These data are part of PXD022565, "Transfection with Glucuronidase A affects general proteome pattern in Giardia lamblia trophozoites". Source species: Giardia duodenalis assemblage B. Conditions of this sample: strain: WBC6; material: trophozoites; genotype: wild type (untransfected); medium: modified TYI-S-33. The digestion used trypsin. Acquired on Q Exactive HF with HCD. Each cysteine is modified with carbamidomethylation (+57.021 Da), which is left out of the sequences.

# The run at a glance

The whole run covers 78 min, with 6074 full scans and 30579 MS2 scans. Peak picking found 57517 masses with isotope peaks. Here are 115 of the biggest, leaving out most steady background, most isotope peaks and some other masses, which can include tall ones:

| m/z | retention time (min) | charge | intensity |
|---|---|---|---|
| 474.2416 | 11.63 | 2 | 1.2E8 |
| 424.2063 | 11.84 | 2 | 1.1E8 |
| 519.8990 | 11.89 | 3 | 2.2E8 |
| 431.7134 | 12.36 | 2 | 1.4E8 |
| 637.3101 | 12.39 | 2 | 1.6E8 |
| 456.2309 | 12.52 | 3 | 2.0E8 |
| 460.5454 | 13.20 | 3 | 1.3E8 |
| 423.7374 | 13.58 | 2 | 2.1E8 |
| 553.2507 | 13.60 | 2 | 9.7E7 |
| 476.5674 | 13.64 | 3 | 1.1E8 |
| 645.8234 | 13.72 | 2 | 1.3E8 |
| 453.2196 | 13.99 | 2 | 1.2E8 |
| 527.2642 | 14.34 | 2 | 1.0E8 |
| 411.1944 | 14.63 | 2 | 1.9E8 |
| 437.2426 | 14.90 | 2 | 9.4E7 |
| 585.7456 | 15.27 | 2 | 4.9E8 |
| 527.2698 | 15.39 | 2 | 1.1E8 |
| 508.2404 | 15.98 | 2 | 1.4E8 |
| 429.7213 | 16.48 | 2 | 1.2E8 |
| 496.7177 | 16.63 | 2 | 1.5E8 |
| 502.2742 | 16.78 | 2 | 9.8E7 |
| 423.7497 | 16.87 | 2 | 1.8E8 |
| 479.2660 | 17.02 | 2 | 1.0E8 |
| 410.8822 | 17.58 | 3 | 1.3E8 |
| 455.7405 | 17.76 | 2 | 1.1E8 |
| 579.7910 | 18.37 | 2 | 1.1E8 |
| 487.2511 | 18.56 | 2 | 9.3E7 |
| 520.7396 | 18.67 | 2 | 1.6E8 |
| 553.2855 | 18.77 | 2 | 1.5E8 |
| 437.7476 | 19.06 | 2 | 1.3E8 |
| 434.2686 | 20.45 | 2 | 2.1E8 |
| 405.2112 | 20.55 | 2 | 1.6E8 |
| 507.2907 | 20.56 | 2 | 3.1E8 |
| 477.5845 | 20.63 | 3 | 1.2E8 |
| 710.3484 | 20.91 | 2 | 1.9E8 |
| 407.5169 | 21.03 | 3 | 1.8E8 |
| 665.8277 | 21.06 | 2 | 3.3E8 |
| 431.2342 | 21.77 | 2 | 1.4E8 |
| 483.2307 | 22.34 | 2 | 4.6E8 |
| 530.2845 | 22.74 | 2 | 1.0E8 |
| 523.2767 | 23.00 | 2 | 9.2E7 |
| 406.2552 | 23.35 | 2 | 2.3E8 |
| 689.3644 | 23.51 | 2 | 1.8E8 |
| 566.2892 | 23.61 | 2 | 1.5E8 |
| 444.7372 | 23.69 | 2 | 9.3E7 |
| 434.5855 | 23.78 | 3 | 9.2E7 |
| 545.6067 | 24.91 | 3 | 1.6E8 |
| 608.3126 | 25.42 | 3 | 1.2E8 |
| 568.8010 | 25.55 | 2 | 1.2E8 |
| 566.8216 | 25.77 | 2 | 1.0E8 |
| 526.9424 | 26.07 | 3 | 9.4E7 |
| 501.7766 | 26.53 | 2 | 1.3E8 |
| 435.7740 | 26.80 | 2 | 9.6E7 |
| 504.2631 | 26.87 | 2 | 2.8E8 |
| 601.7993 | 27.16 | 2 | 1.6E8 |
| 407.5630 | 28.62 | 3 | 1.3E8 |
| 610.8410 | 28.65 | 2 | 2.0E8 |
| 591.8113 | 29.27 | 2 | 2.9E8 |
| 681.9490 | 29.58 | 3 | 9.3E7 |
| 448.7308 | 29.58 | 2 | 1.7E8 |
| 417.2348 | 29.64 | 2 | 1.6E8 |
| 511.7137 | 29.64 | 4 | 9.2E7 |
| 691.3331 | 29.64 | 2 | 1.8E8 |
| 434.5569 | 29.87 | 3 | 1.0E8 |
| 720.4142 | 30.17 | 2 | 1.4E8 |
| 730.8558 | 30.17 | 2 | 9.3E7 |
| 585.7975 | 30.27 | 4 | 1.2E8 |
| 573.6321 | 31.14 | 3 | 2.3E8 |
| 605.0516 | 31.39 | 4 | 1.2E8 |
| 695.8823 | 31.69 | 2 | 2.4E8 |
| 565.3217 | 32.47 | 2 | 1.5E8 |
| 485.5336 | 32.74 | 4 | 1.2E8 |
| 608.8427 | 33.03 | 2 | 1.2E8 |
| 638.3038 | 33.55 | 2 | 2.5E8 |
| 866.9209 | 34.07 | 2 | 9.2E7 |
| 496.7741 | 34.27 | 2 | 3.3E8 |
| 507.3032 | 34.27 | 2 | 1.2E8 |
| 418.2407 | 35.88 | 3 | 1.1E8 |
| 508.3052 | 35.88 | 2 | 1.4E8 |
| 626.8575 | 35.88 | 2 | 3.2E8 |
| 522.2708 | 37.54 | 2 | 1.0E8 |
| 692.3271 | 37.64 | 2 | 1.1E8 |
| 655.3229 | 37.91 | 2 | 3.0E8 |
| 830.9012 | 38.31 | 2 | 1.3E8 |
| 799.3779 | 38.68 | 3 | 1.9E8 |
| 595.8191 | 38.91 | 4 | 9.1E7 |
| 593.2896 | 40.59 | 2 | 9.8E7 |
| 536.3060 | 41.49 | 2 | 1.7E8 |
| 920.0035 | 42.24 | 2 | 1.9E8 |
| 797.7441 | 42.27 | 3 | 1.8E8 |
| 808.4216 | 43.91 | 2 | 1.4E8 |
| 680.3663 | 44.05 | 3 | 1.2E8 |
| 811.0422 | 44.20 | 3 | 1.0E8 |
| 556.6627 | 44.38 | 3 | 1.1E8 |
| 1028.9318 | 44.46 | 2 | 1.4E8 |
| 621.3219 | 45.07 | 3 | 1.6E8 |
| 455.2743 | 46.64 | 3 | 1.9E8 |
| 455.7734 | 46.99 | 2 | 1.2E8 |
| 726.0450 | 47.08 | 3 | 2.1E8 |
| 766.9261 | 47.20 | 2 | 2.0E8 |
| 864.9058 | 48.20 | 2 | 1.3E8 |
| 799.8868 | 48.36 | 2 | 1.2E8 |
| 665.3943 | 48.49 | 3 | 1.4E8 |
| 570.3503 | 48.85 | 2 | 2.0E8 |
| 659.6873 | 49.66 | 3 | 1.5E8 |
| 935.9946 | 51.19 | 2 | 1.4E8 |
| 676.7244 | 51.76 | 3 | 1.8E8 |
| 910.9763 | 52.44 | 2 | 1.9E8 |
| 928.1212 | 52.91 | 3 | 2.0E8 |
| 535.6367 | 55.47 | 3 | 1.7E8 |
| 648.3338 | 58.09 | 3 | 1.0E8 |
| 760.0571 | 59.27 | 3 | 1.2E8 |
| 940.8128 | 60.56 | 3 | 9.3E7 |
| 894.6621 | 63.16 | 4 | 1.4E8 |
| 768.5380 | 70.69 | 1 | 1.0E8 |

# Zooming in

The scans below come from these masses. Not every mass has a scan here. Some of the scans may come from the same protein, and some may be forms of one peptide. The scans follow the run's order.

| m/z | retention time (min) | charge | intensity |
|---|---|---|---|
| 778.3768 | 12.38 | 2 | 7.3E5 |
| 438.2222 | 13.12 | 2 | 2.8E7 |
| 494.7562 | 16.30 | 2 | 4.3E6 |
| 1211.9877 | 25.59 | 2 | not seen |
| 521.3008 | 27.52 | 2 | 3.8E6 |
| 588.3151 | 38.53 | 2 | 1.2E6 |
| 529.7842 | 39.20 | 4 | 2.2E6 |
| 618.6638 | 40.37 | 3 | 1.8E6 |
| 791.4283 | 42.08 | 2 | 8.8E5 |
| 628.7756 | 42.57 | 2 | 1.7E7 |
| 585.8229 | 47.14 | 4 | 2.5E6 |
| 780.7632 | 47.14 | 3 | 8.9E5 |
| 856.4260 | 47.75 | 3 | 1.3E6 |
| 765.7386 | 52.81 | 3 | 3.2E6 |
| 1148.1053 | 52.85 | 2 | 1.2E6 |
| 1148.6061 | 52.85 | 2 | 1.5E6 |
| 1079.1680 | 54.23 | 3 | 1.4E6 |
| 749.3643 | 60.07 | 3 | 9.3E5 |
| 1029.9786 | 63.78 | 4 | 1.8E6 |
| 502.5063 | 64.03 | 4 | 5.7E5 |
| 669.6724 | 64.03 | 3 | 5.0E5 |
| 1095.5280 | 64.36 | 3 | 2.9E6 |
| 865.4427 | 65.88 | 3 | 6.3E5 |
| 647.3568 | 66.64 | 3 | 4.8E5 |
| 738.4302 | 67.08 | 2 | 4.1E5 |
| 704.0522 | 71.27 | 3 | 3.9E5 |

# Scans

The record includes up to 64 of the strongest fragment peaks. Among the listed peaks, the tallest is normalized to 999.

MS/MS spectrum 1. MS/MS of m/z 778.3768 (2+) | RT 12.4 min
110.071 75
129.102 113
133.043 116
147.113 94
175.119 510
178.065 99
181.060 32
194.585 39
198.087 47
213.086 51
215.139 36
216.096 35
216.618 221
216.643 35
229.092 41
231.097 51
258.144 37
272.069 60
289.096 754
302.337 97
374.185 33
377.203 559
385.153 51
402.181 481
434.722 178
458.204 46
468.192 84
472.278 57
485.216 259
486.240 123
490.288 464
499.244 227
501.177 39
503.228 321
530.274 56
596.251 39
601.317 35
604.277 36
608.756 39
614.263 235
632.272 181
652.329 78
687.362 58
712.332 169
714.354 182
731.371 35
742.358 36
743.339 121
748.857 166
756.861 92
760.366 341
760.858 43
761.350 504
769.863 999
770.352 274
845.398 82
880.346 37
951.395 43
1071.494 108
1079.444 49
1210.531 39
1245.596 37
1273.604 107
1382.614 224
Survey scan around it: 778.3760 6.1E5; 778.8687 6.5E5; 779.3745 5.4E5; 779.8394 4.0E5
Marked peaks: none made
Call: not identified

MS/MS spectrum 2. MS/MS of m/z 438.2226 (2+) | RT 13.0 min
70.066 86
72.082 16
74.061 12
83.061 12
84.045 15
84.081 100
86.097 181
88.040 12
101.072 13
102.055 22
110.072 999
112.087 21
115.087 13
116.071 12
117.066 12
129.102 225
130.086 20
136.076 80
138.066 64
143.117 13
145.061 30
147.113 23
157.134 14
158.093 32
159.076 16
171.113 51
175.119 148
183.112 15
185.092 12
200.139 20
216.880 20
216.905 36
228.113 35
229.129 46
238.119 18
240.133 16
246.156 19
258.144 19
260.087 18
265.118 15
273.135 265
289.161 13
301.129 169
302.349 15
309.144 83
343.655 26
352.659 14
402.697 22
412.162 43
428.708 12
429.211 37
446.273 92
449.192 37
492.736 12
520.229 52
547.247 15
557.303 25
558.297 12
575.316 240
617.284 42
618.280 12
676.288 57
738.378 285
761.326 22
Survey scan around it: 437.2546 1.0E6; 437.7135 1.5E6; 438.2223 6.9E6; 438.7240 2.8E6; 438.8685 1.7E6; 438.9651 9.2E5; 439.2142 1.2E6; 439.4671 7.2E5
Marked peaks: 175.119 = y1, 246.156 = y2, 446.273 = y4, 575.316 = y5, 738.378 = y6, 301.129 = b2, 158.093 = y1-NH3, 229.129 = y2-NH3, 557.303 = y5-H2O, 412.162 = b3-H2O, 273.135 = a2, 84.045 = imm E-H2O, 86.097 = imm L/I, 102.055 = imm E, 110.072 = imm H, 112.087 = imm R-NH3, 136.076 = imm Y
Call: HYESIAR
ID confidence: near certain, 99%

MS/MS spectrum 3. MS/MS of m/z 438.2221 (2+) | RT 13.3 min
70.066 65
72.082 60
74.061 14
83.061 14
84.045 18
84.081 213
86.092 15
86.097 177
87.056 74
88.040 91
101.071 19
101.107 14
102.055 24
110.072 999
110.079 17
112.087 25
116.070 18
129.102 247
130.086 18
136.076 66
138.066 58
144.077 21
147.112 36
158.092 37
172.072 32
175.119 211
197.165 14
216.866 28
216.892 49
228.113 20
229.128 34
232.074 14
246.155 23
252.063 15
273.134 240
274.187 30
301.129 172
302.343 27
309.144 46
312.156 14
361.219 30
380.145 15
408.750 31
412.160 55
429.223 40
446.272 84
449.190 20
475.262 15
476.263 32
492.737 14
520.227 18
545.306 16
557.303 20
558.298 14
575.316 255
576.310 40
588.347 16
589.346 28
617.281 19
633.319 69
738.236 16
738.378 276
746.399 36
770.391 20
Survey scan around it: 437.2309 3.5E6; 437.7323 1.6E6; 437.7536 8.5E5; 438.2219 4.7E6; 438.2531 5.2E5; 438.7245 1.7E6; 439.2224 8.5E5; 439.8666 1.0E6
The same precursor as scan 2 and at about the same time. Shared peaks include that scan's b2, y1, y2, y4, y5 and y6.
Marked peaks: 175.119 = y1, 246.155 = y2, 446.272 = y4, 575.316 = y5, 738.378 = y6, 301.129 = b2, 158.092 = y1-NH3, 229.128 = y2-NH3, 557.303 = y5-H2O, 412.160 = b3-H2O, 273.134 = a2, 380.145 = internal-YES, 84.045 = imm E-H2O, 86.097 = imm L/I, 102.055 = imm E, 110.072 = imm H, 112.087 = imm R-NH3, 136.076 = imm Y
Call: HYESIAR
ID confidence: near certain, 99%

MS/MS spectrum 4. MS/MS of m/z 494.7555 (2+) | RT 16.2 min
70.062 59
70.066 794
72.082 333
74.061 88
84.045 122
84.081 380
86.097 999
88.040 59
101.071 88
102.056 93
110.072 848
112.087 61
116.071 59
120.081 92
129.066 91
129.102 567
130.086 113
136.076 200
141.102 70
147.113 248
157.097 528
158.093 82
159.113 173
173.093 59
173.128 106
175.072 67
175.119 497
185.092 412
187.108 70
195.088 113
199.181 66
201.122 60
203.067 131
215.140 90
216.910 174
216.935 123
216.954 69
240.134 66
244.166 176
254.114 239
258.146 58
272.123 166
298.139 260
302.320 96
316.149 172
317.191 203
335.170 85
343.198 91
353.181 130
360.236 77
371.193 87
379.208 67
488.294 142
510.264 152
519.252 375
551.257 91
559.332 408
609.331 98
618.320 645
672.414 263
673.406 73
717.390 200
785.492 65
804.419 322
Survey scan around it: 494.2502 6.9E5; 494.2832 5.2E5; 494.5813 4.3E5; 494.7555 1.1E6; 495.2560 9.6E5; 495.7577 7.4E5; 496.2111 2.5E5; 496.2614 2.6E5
Marked peaks: 175.119 = y1, 317.191 = y3, 519.252 = y5, 618.320 = y6, 717.390 = y7, 804.419 = y8, 185.092 = b2, 272.123 = b3, 371.193 = b4, 158.093 = y1-NH3, 254.114 = b3-H2O, 353.181 = b4-H2O, 157.097 = a2, 343.198 = a4, 70.066 = imm P, 72.082 = imm V, 88.040 = imm D, 112.087 = imm R-NH3
Call: SPSVVSDAAR
ID confidence: near certain, 99%

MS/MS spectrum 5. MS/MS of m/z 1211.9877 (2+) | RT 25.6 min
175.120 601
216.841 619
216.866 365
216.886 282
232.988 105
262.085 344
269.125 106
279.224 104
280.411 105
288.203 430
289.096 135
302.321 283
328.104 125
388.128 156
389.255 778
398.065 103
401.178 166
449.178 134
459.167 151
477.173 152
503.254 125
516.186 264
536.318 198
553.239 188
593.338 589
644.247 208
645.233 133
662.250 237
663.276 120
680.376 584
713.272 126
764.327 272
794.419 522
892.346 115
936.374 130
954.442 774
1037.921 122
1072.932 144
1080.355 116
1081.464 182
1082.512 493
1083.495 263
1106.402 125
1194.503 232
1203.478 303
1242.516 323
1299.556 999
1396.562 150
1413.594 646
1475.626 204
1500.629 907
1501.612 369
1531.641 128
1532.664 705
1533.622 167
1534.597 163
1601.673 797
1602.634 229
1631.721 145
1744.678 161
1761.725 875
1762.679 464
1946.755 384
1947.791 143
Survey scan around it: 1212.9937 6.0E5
Marked peaks: 175.120 = y1, 288.203 = y2, 389.255 = y3, 536.318 = y4, 593.338 = y5, 680.376 = y6, 794.419 = y7, 954.442 = y8, 1082.512 = y9, 1242.516 = y10, 1299.556 = y11, 1413.594 = y12, 1500.629 = y13, 1601.673 = y14, 1761.725 = y15, 1946.755 = y17, 1037.921 = y19^2, 1081.464 = y20^2, 262.085 = b2, 477.173 = b5, 662.250 = b7, 1396.562 = y12-NH3, 1744.678 = y15-NH3, 936.374 = y16-H2O^2, 1072.932 = y20-NH3^2, 388.128 = b4-H2O, 459.167 = b5-H2O, 516.186 = b6-H2O, 644.247 = b7-H2O, 645.233 = b7-NH3, 1106.402 = b11-H2O, 449.178 = a5, 1203.478 = parent-NH3^2, 289.096 = internal-QC
Call: TCSGAGQCTSNGCQCNSGFTLR
ID confidence: near certain, 99%

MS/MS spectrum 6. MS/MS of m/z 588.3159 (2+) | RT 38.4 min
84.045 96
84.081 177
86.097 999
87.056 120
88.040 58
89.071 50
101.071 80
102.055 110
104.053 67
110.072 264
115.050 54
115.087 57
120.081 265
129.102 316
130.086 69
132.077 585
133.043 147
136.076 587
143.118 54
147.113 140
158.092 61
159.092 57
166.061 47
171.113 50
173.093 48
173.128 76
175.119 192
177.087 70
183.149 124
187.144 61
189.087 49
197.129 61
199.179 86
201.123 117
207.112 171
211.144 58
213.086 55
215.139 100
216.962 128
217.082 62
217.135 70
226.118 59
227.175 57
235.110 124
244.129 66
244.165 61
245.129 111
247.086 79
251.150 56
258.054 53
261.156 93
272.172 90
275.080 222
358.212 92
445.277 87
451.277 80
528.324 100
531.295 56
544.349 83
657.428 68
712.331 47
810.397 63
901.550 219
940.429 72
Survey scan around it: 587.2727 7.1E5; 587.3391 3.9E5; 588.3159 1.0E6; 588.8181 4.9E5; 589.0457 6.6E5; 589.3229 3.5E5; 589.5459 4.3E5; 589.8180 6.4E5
Marked peaks: 147.113 = y1, 261.156 = y2, 445.277 = y4, 544.349 = y5, 657.428 = y6, 901.550 = y8, 451.277 = y8^2, 531.295 = y9^2, 275.080 = b2, 129.102 = y1-H2O, 130.086 = y1-NH3, 244.129 = y2-NH3, 258.054 = b2-NH3, 87.056 = a1, 247.086 = a2, 358.212 = internal-PFI, 84.081 = imm K-NH3, 86.097 = imm L/I, 120.081 = imm F, 133.043 = imm C(cam)
Call: NCPFIVALNK
ID confidence: near certain, 99%

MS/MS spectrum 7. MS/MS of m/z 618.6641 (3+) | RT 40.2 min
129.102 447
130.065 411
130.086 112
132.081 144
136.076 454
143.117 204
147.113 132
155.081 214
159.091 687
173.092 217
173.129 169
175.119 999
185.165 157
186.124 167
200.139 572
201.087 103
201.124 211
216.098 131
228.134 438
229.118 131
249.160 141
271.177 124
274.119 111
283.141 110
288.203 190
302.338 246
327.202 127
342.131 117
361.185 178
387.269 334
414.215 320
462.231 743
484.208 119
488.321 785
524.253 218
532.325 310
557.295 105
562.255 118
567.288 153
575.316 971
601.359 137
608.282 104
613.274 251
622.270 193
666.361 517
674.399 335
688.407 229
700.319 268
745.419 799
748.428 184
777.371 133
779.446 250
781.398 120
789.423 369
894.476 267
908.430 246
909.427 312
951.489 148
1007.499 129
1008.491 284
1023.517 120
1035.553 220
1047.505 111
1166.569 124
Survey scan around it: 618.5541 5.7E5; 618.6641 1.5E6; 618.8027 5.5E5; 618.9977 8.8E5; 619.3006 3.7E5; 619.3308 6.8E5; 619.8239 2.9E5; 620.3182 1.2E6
Marked peaks: 175.119 = y1, 361.185 = y3, 462.231 = y4, 575.316 = y5, 688.407 = y6, 745.419 = y7, 567.288 = b4, 666.361 = b5, 779.446 = b6, 894.476 = b7, 1166.569 = b10, 136.076 = imm Y
Call: KQFYVIDSQGLLTADR
ID confidence: near certain, 99%

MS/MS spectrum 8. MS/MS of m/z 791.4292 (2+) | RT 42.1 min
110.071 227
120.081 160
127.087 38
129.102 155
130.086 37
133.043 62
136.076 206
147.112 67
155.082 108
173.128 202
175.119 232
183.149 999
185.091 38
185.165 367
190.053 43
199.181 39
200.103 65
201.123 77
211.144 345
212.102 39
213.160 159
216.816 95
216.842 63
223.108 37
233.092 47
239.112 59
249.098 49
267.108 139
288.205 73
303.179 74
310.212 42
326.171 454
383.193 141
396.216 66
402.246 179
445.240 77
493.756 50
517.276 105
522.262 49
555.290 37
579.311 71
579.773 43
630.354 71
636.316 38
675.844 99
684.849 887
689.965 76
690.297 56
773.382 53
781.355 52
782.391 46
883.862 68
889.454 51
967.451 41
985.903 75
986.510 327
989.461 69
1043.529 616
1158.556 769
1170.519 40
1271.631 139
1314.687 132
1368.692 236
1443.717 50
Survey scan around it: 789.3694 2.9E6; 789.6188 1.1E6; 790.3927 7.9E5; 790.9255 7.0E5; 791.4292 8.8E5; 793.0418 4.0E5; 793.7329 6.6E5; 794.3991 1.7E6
Marked peaks: 175.119 = y1, 303.179 = y2, 402.246 = y3, 517.276 = y4, 630.354 = y5, 889.454 = y7, 986.510 = y8, 493.756 = y8^2, 1043.529 = y9, 522.262 = y9^2, 1158.556 = y10, 579.773 = y10^2, 1271.631 = y11, 636.316 = y11^2, 1368.692 = y12, 684.849 = y12^2, 213.160 = b2, 310.212 = b3, 675.844 = y12-H2O^2, 185.165 = a2, 127.087 = internal-GP-CO, 155.082 = internal-GP, 183.149 = internal-IP-CO, 211.144 = internal-IP, 326.171 = internal-PID, 383.193 = internal-PIDG, 579.311 = internal-PIDGPV, 133.043 = imm C(cam)
Call: VIPIDGPVCLDVQR with an M+1 precursor
ID confidence: near certain, 99%

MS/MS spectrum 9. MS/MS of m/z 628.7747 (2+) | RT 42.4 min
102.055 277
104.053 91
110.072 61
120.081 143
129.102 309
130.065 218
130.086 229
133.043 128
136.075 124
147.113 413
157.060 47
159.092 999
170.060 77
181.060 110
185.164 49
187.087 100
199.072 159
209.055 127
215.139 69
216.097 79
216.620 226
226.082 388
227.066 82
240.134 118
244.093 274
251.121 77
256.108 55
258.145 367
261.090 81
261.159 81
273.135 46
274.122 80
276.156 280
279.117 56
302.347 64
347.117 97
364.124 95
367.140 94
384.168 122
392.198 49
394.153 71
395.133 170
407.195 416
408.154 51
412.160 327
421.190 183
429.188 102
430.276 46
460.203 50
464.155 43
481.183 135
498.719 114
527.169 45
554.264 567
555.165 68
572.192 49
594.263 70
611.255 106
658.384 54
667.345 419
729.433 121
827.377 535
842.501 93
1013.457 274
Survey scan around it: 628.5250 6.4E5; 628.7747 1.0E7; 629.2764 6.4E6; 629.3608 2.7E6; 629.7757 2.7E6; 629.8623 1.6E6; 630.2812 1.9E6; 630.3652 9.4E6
Marked peaks: 147.113 = y1, 276.156 = y2, 407.195 = y3, 554.264 = y4, 667.345 = y5, 827.377 = y6, 1013.457 = y7, 244.093 = b2, 129.102 = y1-H2O, 130.086 = y1-NH3, 258.145 = y2-H2O, 498.719 = y7-NH3^2, 226.082 = b2-H2O, 227.066 = b2-NH3, 412.160 = b3-H2O, 572.192 = b4-H2O, 102.055 = a1, 216.097 = a2, 251.121 = internal-FM-CO, 261.090 = internal-ME, 261.159 = internal-LF, 274.122 = internal-CL, 279.117 = internal-FM, 347.117 = internal-WC, 392.198 = internal-LFM, 421.190 = internal-CLF, 460.203 = internal-WCL, 104.053 = imm M, 120.081 = imm F, 133.043 = imm C(cam), 159.092 = imm W
Call: ENWCLFMEK
ID confidence: near certain, 99%

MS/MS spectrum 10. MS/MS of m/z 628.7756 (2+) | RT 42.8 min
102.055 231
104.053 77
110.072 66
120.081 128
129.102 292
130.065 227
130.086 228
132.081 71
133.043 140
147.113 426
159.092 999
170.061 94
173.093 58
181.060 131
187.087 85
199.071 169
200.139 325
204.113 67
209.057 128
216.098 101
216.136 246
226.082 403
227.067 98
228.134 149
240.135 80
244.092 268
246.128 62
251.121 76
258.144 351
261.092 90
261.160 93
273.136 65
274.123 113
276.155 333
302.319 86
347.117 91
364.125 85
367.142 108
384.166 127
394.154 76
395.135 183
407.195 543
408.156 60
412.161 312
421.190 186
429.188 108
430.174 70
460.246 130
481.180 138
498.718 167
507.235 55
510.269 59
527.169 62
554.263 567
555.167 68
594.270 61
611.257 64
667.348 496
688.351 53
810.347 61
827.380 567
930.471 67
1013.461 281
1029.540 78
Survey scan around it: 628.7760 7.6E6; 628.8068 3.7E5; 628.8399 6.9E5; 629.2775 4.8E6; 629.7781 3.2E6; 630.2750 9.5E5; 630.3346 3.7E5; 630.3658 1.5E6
The same precursor as scan 9 and at about the same time. Recurring here: that scan's b2, y1, y2, y3, y4, y5, y6 and y7.
Marked peaks: 147.113 = y1, 276.155 = y2, 407.195 = y3, 554.263 = y4, 667.348 = y5, 827.380 = y6, 1013.461 = y7, 507.235 = y7^2, 244.092 = b2, 430.174 = b3, 129.102 = y1-H2O, 130.086 = y1-NH3, 258.144 = y2-H2O, 810.347 = y6-NH3, 498.718 = y7-NH3^2, 226.082 = b2-H2O, 227.067 = b2-NH3, 412.161 = b3-H2O, 102.055 = a1, 216.098 = a2, 246.128 = internal-CL-CO, 261.092 = internal-ME, 261.160 = internal-LF, 274.123 = internal-CL, 347.117 = internal-WC, 408.156 = internal-FME, 421.190 = internal-CLF, 104.053 = imm M, 120.081 = imm F, 133.043 = imm C(cam), 159.092 = imm W
Call: ENWCLFMEK
ID confidence: near certain, 99%

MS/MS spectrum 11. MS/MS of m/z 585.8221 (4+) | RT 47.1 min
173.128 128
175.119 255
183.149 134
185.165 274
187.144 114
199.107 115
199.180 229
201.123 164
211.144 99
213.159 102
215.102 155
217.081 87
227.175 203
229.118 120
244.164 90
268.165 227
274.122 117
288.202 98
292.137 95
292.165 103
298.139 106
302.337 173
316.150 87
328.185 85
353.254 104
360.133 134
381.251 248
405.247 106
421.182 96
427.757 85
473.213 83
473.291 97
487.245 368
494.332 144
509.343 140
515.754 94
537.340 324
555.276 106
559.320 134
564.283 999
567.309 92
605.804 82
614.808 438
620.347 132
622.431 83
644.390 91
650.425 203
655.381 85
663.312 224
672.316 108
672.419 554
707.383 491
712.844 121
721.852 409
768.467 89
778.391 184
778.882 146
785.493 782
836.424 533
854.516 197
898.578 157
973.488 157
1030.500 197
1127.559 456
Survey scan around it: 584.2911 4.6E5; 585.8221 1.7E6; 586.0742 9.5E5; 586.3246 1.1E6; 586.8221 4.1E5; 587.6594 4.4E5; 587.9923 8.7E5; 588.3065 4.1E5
Marked peaks: 175.119 = y1, 288.202 = y2, 473.291 = y4, 620.347 = y5, 707.383 = y6, 836.424 = y7, 973.488 = y8, 487.245 = y8^2, 1030.500 = y9, 515.754 = y9^2, 1127.559 = y10, 564.283 = y10^2, 614.808 = y11^2, 672.316 = y12^2, 721.852 = y13^2, 778.391 = y14^2, 292.165 = b2, 405.247 = b3, 559.320 = b5, 672.419 = b6, 785.493 = b7, 898.578 = b8, 555.276 = y10-H2O^2, 605.804 = y11-H2O^2, 663.312 = y12-H2O^2, 712.844 = y13-H2O^2, 655.381 = b6-NH3, 768.467 = b7-NH3, 183.149 = internal-IP-CO, 185.165 = internal-IV-CO, 199.107 = internal-TP, 199.180 = internal-LL-CO, 211.144 = internal-IP, 213.159 = internal-IV, 215.102 = internal-VD, 217.081 = internal-DT, 227.175 = internal-LL, 268.165 = internal-IPG, 298.139 = internal-VDT-H2O, 316.150 = internal-VDT, 328.185 = internal-IVD, 381.251 = internal-IPGL, 421.182 = internal-PGHE, 494.332 = internal-PGLLI
Call: YKIPGLLIVDTPGHESFANLR
ID confidence: near certain, 99%

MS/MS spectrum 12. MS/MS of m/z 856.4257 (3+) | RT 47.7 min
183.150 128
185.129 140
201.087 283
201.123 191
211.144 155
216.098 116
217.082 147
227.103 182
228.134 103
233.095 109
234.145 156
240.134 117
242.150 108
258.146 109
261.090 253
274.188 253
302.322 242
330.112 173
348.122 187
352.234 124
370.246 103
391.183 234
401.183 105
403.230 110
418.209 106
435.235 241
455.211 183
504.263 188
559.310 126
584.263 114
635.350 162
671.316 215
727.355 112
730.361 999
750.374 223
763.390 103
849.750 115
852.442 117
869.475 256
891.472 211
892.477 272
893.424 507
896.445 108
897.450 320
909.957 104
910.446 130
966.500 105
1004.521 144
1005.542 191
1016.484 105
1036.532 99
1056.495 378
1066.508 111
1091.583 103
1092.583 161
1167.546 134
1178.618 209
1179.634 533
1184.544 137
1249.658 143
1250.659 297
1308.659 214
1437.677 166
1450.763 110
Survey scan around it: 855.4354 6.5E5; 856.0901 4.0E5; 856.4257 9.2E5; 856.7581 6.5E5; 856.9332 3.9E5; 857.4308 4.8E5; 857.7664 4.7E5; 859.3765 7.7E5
Marked peaks: 391.183 = y3, 504.263 = y4, 730.361 = y6, 893.424 = y7, 1056.495 = y8, 1184.544 = y9, 869.475 = b8, 435.235 = b8^2, 258.146 = y2-H2O, 584.263 = y9-NH3^2, 240.134 = b2-NH3, 852.442 = b8-NH3, 909.957 = b16-H2O^2, 910.446 = b16-NH3^2, 455.211 = internal-PEID
Call: QKVEELAALAEAEQYYPEIDEK with an M+1 precursor
ID confidence: very likely, 90%

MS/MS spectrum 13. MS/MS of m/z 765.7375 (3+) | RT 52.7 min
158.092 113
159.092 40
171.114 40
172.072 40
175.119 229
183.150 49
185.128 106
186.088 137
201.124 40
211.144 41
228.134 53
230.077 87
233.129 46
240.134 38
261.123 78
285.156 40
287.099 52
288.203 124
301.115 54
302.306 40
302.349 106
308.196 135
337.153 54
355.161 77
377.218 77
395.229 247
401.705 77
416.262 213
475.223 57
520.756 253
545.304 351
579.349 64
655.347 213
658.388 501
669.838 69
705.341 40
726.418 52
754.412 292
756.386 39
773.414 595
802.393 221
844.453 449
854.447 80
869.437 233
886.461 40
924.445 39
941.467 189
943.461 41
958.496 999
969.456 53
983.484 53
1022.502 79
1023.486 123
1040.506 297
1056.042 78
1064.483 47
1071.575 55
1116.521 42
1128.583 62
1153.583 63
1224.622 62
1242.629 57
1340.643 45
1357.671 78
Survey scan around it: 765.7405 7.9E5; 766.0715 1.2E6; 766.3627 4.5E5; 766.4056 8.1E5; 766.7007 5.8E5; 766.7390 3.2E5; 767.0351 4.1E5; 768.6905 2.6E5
Marked peaks: 175.119 = y1, 288.203 = y2, 416.262 = y3, 545.304 = y4, 658.388 = y5, 773.414 = y6, 844.453 = y7, 958.496 = y8, 1071.575 = y9, 1357.671 = y12, 1056.042 = y19^2, 185.128 = b2, 579.349 = b6, 1224.622 = b12, 158.092 = y1-NH3, 756.386 = y6-NH3, 941.467 = y8-NH3, 1340.643 = y12-NH3, 171.114 = internal-GL, 172.072 = internal-NG, 183.150 = internal-LP-CO, 186.088 = internal-NA, 201.124 = internal-LS, 211.144 = internal-LP, 228.134 = internal-LN, 230.077 = internal-DN, 233.129 = internal-PY-CO, 261.123 = internal-PY, 285.156 = internal-NGL, 287.099 = internal-DNG, 301.115 = internal-NAD, 308.196 = internal-LPP, 395.229 = internal-PPLS, 655.347 = internal-PPLSPY
Call: ALPPLSPYVDNGLNADLEQLR
ID confidence: near certain, 99%

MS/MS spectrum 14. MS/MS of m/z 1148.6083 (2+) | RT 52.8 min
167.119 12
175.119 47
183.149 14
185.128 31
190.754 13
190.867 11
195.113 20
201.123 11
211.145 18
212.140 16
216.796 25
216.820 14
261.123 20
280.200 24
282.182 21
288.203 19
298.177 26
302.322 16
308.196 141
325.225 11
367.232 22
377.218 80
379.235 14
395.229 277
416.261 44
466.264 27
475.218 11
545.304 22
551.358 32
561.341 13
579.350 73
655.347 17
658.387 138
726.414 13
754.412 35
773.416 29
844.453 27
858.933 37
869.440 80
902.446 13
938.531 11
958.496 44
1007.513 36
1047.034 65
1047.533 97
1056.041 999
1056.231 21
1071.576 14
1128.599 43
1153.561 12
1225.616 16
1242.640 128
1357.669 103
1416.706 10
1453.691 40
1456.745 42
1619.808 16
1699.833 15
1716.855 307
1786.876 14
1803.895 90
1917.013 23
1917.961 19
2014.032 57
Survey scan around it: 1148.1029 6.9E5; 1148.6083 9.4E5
Marked peaks: 175.119 = y1, 288.203 = y2, 416.261 = y3, 545.304 = y4, 658.387 = y5, 773.416 = y6, 844.453 = y7, 958.496 = y8, 1071.576 = y9, 1128.599 = y10, 1242.640 = y11, 1357.669 = y12, 1456.745 = y13, 1619.808 = y14, 1716.855 = y15, 858.933 = y15^2, 1803.895 = y16, 902.446 = y16^2, 2014.032 = y18, 1007.513 = y18^2, 1056.041 = y19^2, 185.128 = b2, 282.182 = b3, 379.235 = b4, 579.350 = b6, 938.531 = b9, 1225.616 = y11-NH3, 1699.833 = y15-NH3, 1786.876 = y16-NH3, 1047.034 = y19-H2O^2, 1047.533 = y19-NH3^2, 167.119 = b2-H2O, 561.341 = b6-H2O, 551.358 = a6, 183.149 = internal-LP-CO, 195.113 = internal-PP, 201.123 = internal-LS, 211.145 = internal-LP, 261.123 = internal-PY, 298.177 = internal-PLS, 308.196 = internal-LPP, 395.229 = internal-PPLS, 475.218 = internal-PYVD, 655.347 = internal-PPLSPY
Call: ALPPLSPYVDNGLNADLEQLR with an M+1 precursor
ID confidence: near certain, 99%

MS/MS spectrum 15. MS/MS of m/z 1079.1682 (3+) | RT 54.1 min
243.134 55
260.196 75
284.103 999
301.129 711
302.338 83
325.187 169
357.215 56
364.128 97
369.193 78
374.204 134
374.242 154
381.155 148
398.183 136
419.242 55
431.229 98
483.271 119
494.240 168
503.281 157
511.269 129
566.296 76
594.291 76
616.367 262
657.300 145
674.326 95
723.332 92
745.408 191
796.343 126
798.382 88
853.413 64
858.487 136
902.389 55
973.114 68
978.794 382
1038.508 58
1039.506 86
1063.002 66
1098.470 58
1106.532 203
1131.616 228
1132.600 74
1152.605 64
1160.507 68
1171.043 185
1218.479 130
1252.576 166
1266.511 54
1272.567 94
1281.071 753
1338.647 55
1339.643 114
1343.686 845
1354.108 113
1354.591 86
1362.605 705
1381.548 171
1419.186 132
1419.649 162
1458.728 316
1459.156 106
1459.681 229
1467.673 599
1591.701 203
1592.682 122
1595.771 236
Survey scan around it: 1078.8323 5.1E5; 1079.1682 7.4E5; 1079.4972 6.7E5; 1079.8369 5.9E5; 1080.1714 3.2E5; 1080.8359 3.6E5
Marked peaks: none made
Call: no confident match

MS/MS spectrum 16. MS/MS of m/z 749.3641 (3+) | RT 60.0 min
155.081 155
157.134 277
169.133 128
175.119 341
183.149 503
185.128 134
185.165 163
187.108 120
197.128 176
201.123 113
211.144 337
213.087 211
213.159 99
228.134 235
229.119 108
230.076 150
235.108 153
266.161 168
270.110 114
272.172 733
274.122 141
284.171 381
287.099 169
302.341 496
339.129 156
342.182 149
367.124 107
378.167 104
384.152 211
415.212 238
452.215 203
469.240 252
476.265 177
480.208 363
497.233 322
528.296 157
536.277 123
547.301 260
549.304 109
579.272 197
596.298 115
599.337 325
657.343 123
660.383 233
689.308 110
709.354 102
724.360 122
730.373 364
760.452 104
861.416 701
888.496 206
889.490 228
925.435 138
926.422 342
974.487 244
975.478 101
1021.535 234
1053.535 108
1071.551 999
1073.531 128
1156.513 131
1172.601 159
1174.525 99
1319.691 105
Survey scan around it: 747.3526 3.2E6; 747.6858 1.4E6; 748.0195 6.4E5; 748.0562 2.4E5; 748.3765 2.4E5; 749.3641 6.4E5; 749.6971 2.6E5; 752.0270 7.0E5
Marked peaks: 284.171 = y2, 415.212 = y3, 528.296 = y4, 599.337 = y5, 730.373 = y6, 861.416 = y7, 974.487 = y8, 1071.551 = y9, 536.277 = y9^2, 1172.601 = y10, 155.081 = b2, 270.110 = b3, 384.152 = b4, 497.233 = b5, 596.298 = b6, 724.360 = b7, 926.422 = b9, 1174.525 = b11, 266.161 = y2-H2O, 367.124 = b4-NH3, 480.208 = b5-NH3, 579.272 = b6-NH3, 1156.513 = b11-H2O, 469.240 = a5, 157.134 = internal-AI-CO, 183.149 = internal-PL-CO, 185.128 = internal-AI, 185.165 = internal-IV-CO, 211.144 = internal-PL, 213.087 = internal-PD, 213.159 = internal-IV, 228.134 = internal-NI, 230.076 = internal-DN, 342.182 = internal-PLM, 657.343 = internal-PLMMAI
Call: GPDNIVQSDFTPLMMAIMHK with an M+1 precursor
ID confidence: near certain, 99%

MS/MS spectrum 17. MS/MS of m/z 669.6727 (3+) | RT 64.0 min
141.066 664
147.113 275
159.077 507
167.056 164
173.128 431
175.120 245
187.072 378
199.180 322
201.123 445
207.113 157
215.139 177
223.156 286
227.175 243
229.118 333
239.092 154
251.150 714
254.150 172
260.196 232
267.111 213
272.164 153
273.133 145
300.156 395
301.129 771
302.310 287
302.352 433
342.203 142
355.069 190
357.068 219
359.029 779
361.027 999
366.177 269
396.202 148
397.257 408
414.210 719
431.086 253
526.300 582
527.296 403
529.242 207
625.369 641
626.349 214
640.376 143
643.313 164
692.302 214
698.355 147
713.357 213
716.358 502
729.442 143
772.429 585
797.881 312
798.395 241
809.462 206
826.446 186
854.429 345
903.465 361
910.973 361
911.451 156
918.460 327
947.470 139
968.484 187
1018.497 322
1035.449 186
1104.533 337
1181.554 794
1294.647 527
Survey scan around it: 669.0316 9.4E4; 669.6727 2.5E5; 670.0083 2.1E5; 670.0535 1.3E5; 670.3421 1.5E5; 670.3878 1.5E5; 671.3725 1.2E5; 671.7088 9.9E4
Marked peaks: 147.113 = y1, 260.196 = y2, 397.257 = y3, 526.300 = y4, 625.369 = y5, 772.429 = y6, 903.465 = y7, 1018.497 = y8, 1181.554 = y9, 1294.647 = y10, 716.358 = y11^2, 797.881 = y12^2, 854.429 = y13^2, 910.973 = y14^2, 968.484 = y15^2, 187.072 = b2, 300.156 = b3, 713.357 = b6, 826.446 = b7, 1104.533 = b9, 159.077 = a2, 272.164 = a3, 342.203 = internal-DII, 366.177 = internal-VEH, 414.210 = internal-IYH, 527.296 = internal-IIYH, 529.242 = internal-HLYD
Call: ADIIYHLYDMFVEHLK
ID confidence: near certain, 99%

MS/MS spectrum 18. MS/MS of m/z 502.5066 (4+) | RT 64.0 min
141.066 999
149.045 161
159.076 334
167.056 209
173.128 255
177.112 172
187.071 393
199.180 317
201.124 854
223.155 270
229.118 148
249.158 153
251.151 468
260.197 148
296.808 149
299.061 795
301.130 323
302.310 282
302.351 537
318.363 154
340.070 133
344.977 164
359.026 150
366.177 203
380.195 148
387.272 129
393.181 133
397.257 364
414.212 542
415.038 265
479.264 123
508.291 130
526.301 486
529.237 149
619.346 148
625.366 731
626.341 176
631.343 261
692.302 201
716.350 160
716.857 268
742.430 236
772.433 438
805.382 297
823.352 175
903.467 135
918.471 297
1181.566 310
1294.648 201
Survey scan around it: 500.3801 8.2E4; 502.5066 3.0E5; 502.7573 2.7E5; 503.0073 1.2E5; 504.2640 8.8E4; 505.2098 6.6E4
Same neutral mass as scan 17, in a different charge state and at about the same time. The peaks in common include scan 17's y3, y4, y5, y6, y7, y9, y10 and y11^2.
Marked peaks: 260.197 = y2, 397.257 = y3, 526.301 = y4, 625.366 = y5, 772.433 = y6, 903.467 = y7, 1181.566 = y9, 1294.648 = y10, 716.350 = y11^2, 187.071 = b2, 508.291 = y4-H2O, 159.076 = a2, 366.177 = internal-VEH, 380.195 = internal-EHL, 414.212 = internal-IYH, 479.264 = internal-VEHL, 529.237 = internal-HLYD, 716.857 = y11^2 isotope
Call: ADIIYHLYDMFVEHLK
ID confidence: near certain, 99%

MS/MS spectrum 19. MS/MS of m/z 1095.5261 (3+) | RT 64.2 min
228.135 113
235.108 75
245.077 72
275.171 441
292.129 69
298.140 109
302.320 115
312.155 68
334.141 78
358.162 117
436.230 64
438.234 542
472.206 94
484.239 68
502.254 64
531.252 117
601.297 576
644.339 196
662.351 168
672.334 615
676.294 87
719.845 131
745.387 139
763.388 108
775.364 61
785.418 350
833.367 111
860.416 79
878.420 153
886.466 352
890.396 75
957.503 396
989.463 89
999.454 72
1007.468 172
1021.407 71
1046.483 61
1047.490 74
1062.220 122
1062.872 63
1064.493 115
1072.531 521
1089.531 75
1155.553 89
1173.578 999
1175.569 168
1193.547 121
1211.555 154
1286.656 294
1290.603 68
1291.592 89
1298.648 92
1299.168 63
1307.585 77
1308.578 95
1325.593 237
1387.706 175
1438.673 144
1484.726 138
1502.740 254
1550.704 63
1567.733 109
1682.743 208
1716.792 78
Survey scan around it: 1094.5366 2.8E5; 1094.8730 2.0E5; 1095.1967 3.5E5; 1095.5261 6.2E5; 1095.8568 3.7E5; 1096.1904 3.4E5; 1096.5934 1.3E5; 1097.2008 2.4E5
Marked peaks: 275.171 = y3, 438.234 = y4, 601.297 = y5, 672.334 = y6, 785.418 = y7, 886.466 = y8, 957.503 = y9, 1072.531 = y10, 1173.578 = y11, 1286.656 = y12, 1387.706 = y13, 1502.740 = y14, 662.351 = b7, 878.420 = b9, 1007.468 = b10, 1064.493 = b11, 1211.555 = b12, 1325.593 = b13, 1438.673 = b14, 1567.733 = b15, 1682.743 = b16, 1484.726 = y14-H2O, 531.252 = b6-H2O, 644.339 = b7-H2O, 745.387 = b8-H2O, 860.416 = b9-H2O, 989.463 = b10-H2O, 1046.483 = b11-H2O, 1193.547 = b12-H2O, 1307.585 = b13-H2O, 1308.578 = b13-NH3, 1550.704 = b15-NH3, 228.135 = internal-NL, 235.108 = internal-FS, 245.077 = internal-DE, 292.129 = internal-GFS, 334.141 = internal-EGF, 358.162 = internal-LED, 472.206 = internal-NLED, 1047.490 = b11-H2O isotope
Call: VGFSGTLTDEGFNLEDVDTLTDATLAYYGAK with an M+1 precursor
ID confidence: near certain, 99%

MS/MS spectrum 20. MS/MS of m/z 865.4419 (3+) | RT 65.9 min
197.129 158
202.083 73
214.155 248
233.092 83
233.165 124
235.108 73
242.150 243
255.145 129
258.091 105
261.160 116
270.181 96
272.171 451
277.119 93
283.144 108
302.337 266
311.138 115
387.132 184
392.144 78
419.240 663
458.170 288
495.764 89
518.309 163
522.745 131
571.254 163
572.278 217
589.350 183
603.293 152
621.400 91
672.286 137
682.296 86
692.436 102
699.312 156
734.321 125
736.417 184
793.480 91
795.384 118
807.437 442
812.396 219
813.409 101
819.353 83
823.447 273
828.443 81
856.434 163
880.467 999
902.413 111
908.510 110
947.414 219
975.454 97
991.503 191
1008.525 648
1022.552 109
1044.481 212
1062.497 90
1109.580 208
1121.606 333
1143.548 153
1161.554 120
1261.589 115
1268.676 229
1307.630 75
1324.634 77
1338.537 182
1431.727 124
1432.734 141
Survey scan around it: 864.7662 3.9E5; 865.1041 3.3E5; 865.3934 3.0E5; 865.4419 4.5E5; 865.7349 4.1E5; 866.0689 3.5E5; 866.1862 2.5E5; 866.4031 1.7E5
Marked peaks: 272.171 = y2, 419.240 = y3, 518.309 = y4, 589.350 = y5, 736.417 = y6, 823.447 = y7, 880.467 = y8, 1008.525 = y9, 1121.606 = y10, 1268.676 = y11, 1431.727 = y12, 242.150 = b2, 699.312 = b6, 812.396 = b7, 975.454 = b8, 1062.497 = b9, 1161.554 = b10, 1324.634 = b11, 255.145 = y2-NH3, 991.503 = y9-NH3, 495.764 = y9-H2O^2, 682.296 = b6-NH3, 1044.481 = b9-H2O, 1143.548 = b10-H2O, 214.155 = a2, 233.165 = internal-FI-CO, 235.108 = internal-SF, 258.091 = internal-PC, 261.160 = internal-FI, 283.144 = internal-YF-CO, 311.138 = internal-YF, 387.132 = internal-PCE, 458.170 = internal-PCEA, 571.254 = internal-PCEAL, 734.321 = internal-PCEALY, 1432.734 = y12 isotope
Call: QLPCEALYSVYFIQGSFAVFPR with an M+2 precursor
ID confidence: near certain, 98%

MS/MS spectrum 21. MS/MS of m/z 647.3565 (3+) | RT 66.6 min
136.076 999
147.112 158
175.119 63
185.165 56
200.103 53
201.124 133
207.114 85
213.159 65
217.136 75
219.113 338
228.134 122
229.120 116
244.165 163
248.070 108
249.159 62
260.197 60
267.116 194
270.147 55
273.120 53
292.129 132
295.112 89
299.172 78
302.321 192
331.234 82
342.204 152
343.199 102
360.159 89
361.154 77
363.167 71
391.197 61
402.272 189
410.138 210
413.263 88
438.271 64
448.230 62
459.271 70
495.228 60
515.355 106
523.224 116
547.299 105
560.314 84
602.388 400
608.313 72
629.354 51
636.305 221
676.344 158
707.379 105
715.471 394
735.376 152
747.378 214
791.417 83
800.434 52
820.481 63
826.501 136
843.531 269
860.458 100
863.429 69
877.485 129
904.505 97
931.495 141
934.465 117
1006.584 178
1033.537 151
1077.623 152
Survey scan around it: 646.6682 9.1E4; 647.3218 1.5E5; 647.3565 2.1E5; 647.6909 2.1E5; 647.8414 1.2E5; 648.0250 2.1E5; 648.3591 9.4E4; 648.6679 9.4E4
Marked peaks: 147.112 = y1, 260.197 = y2, 331.234 = y3, 402.272 = y4, 515.355 = y5, 602.388 = y6, 715.471 = y7, 843.531 = y8, 1006.584 = y9, 1077.623 = y10, 295.112 = b2, 410.138 = b3, 523.224 = b4, 636.305 = b5, 735.376 = b6, 863.429 = b7, 934.465 = b8, 826.501 = y8-NH3, 413.263 = y8-H2O^2, 267.116 = a2, 495.228 = a4, 608.313 = a5, 707.379 = a6, 185.165 = internal-LV-CO, 200.103 = internal-QA, 201.124 = internal-LS, 213.159 = internal-LV, 228.134 = internal-VQ, 229.120 = internal-DL, 292.129 = internal-YQ, 299.172 = internal-VQA, 342.204 = internal-DLL, 343.199 = internal-SIAA, 360.159 = internal-MDL, 363.167 = internal-QAY, 136.076 = imm Y
Call: YMDLLVQAYQLSIAAIK
ID confidence: near certain, 99%

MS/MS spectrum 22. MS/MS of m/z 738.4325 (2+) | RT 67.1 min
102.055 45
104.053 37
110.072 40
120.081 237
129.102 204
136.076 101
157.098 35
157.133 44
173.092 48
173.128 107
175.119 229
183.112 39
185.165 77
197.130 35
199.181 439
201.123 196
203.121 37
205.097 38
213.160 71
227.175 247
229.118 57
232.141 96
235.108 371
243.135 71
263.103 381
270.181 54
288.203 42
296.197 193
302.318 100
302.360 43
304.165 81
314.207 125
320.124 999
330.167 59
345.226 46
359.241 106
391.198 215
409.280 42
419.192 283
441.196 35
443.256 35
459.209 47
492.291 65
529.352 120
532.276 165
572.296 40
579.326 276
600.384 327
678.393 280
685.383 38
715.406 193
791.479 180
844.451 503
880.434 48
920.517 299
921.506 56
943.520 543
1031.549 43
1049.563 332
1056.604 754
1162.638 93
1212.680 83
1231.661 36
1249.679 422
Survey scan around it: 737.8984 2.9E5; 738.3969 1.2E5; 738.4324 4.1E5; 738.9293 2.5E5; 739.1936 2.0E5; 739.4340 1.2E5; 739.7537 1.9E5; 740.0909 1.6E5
Marked peaks: 175.119 = y1, 232.141 = y2, 345.226 = y3, 492.291 = y4, 579.326 = y5, 678.393 = y6, 791.479 = y7, 920.517 = y8, 1049.563 = y9, 1162.638 = y10, 1249.679 = y11, 227.175 = b2, 314.207 = b3, 685.383 = b6, 1031.549 = y9-H2O, 1231.661 = y11-H2O, 296.197 = b3-H2O, 409.280 = b4-H2O, 199.181 = a2, 330.167 = internal-SLE, 459.209 = internal-SLEE, 102.055 = imm E, 120.081 = imm F
Call: LLSLEEIVSFIGR
ID confidence: very likely, 90%
Another precursor seems to contribute: DFGVLVEDAGIALR (2+), giving 263.103 = b2, 288.203 = y2, 320.124 = b3, 359.241 = y3, 419.192 = b4, 532.276 = b5, 600.384 = y6, 715.406 = y7, 844.451 = y8, 943.520 = y9, 1056.604 = y10

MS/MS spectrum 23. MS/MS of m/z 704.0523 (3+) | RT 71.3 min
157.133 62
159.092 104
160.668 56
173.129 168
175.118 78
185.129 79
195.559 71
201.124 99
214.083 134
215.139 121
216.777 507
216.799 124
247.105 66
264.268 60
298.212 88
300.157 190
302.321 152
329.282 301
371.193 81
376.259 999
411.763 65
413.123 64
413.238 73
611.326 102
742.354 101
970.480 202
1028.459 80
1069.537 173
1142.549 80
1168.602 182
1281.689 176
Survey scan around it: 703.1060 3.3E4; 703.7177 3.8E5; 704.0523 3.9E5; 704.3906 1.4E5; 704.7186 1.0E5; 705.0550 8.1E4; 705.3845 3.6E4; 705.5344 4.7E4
Marked peaks: 175.118 = y1, 611.326 = y5, 742.354 = y6, 970.480 = y8, 1069.537 = y9, 1168.602 = y10, 1281.689 = y11, 214.083 = b3-H2O, 298.212 = internal-IAI, 413.238 = internal-LADI
Call: GSSLADIAILVVDLMHGLER with an M+1 precursor
ID confidence: very likely, 90%

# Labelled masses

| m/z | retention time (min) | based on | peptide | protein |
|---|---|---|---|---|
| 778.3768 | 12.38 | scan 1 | no label | - |
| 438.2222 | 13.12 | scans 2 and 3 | HYESIAR | - |
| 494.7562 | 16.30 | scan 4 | SPSVVSDAAR | - |
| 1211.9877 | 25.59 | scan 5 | TCSGAGQCTSNGCQCNSGFTLR | - |
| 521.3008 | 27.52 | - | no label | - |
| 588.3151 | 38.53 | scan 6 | NCPFIVALNK | Translation initiation factor IF-2 (A0A132NWH1) |
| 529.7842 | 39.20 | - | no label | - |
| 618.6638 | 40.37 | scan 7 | KQFYVIDSQGLLTADR | - |
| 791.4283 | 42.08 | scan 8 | VIPIDGPVCLDVQR with an M+1 precursor | - |
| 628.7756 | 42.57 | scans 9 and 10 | ENWCLFMEK | - |
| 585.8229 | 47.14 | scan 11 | YKIPGLLIVDTPGHESFANLR | Translation initiation factor IF-2 (A0A132NWH1) |
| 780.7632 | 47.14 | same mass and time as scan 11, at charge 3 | YKIPGLLIVDTPGHESFANLR | Translation initiation factor IF-2 (A0A132NWH1) |
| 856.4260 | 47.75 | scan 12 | QKVEELAALAEAEQYYPEIDEK with an M+1 precursor | - |
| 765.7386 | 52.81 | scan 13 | ALPPLSPYVDNGLNADLEQLR | - |
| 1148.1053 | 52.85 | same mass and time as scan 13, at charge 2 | ALPPLSPYVDNGLNADLEQLR | - |
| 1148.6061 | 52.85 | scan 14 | ALPPLSPYVDNGLNADLEQLR with an M+1 precursor | - |
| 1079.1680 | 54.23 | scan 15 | no label | - |
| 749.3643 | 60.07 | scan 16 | GPDNIVQSDFTPLMMAIMHK with an M+1 precursor | - |
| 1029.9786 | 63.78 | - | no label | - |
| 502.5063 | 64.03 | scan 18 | ADIIYHLYDMFVEHLK | Translation initiation factor IF-2 (A0A132NWH1) |
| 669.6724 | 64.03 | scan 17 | ADIIYHLYDMFVEHLK | Translation initiation factor IF-2 (A0A132NWH1) |
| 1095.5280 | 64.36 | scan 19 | VGFSGTLTDEGFNLEDVDTLTDATLAYYGAK with an M+1 precursor | - |
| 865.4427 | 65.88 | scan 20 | QLPCEALYSVYFIQGSFAVFPR with an M+2 precursor | - |
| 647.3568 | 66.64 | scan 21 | YMDLLVQAYQLSIAAIK | - |
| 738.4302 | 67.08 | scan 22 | LLSLEEIVSFIGR | - |
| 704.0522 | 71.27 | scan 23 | GSSLADIAILVVDLMHGLER with an M+1 precursor | Translation initiation factor IF-2 (A0A132NWH1) |

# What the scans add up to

- Scans 6, 11, 17, 18 and 23: 4 peptides of Translation initiation factor IF-2 (QR46_1956, A0A132NWH1). These scans cover residues 369-389, 392-411, 424-433 and 766-781 of its 926 residues.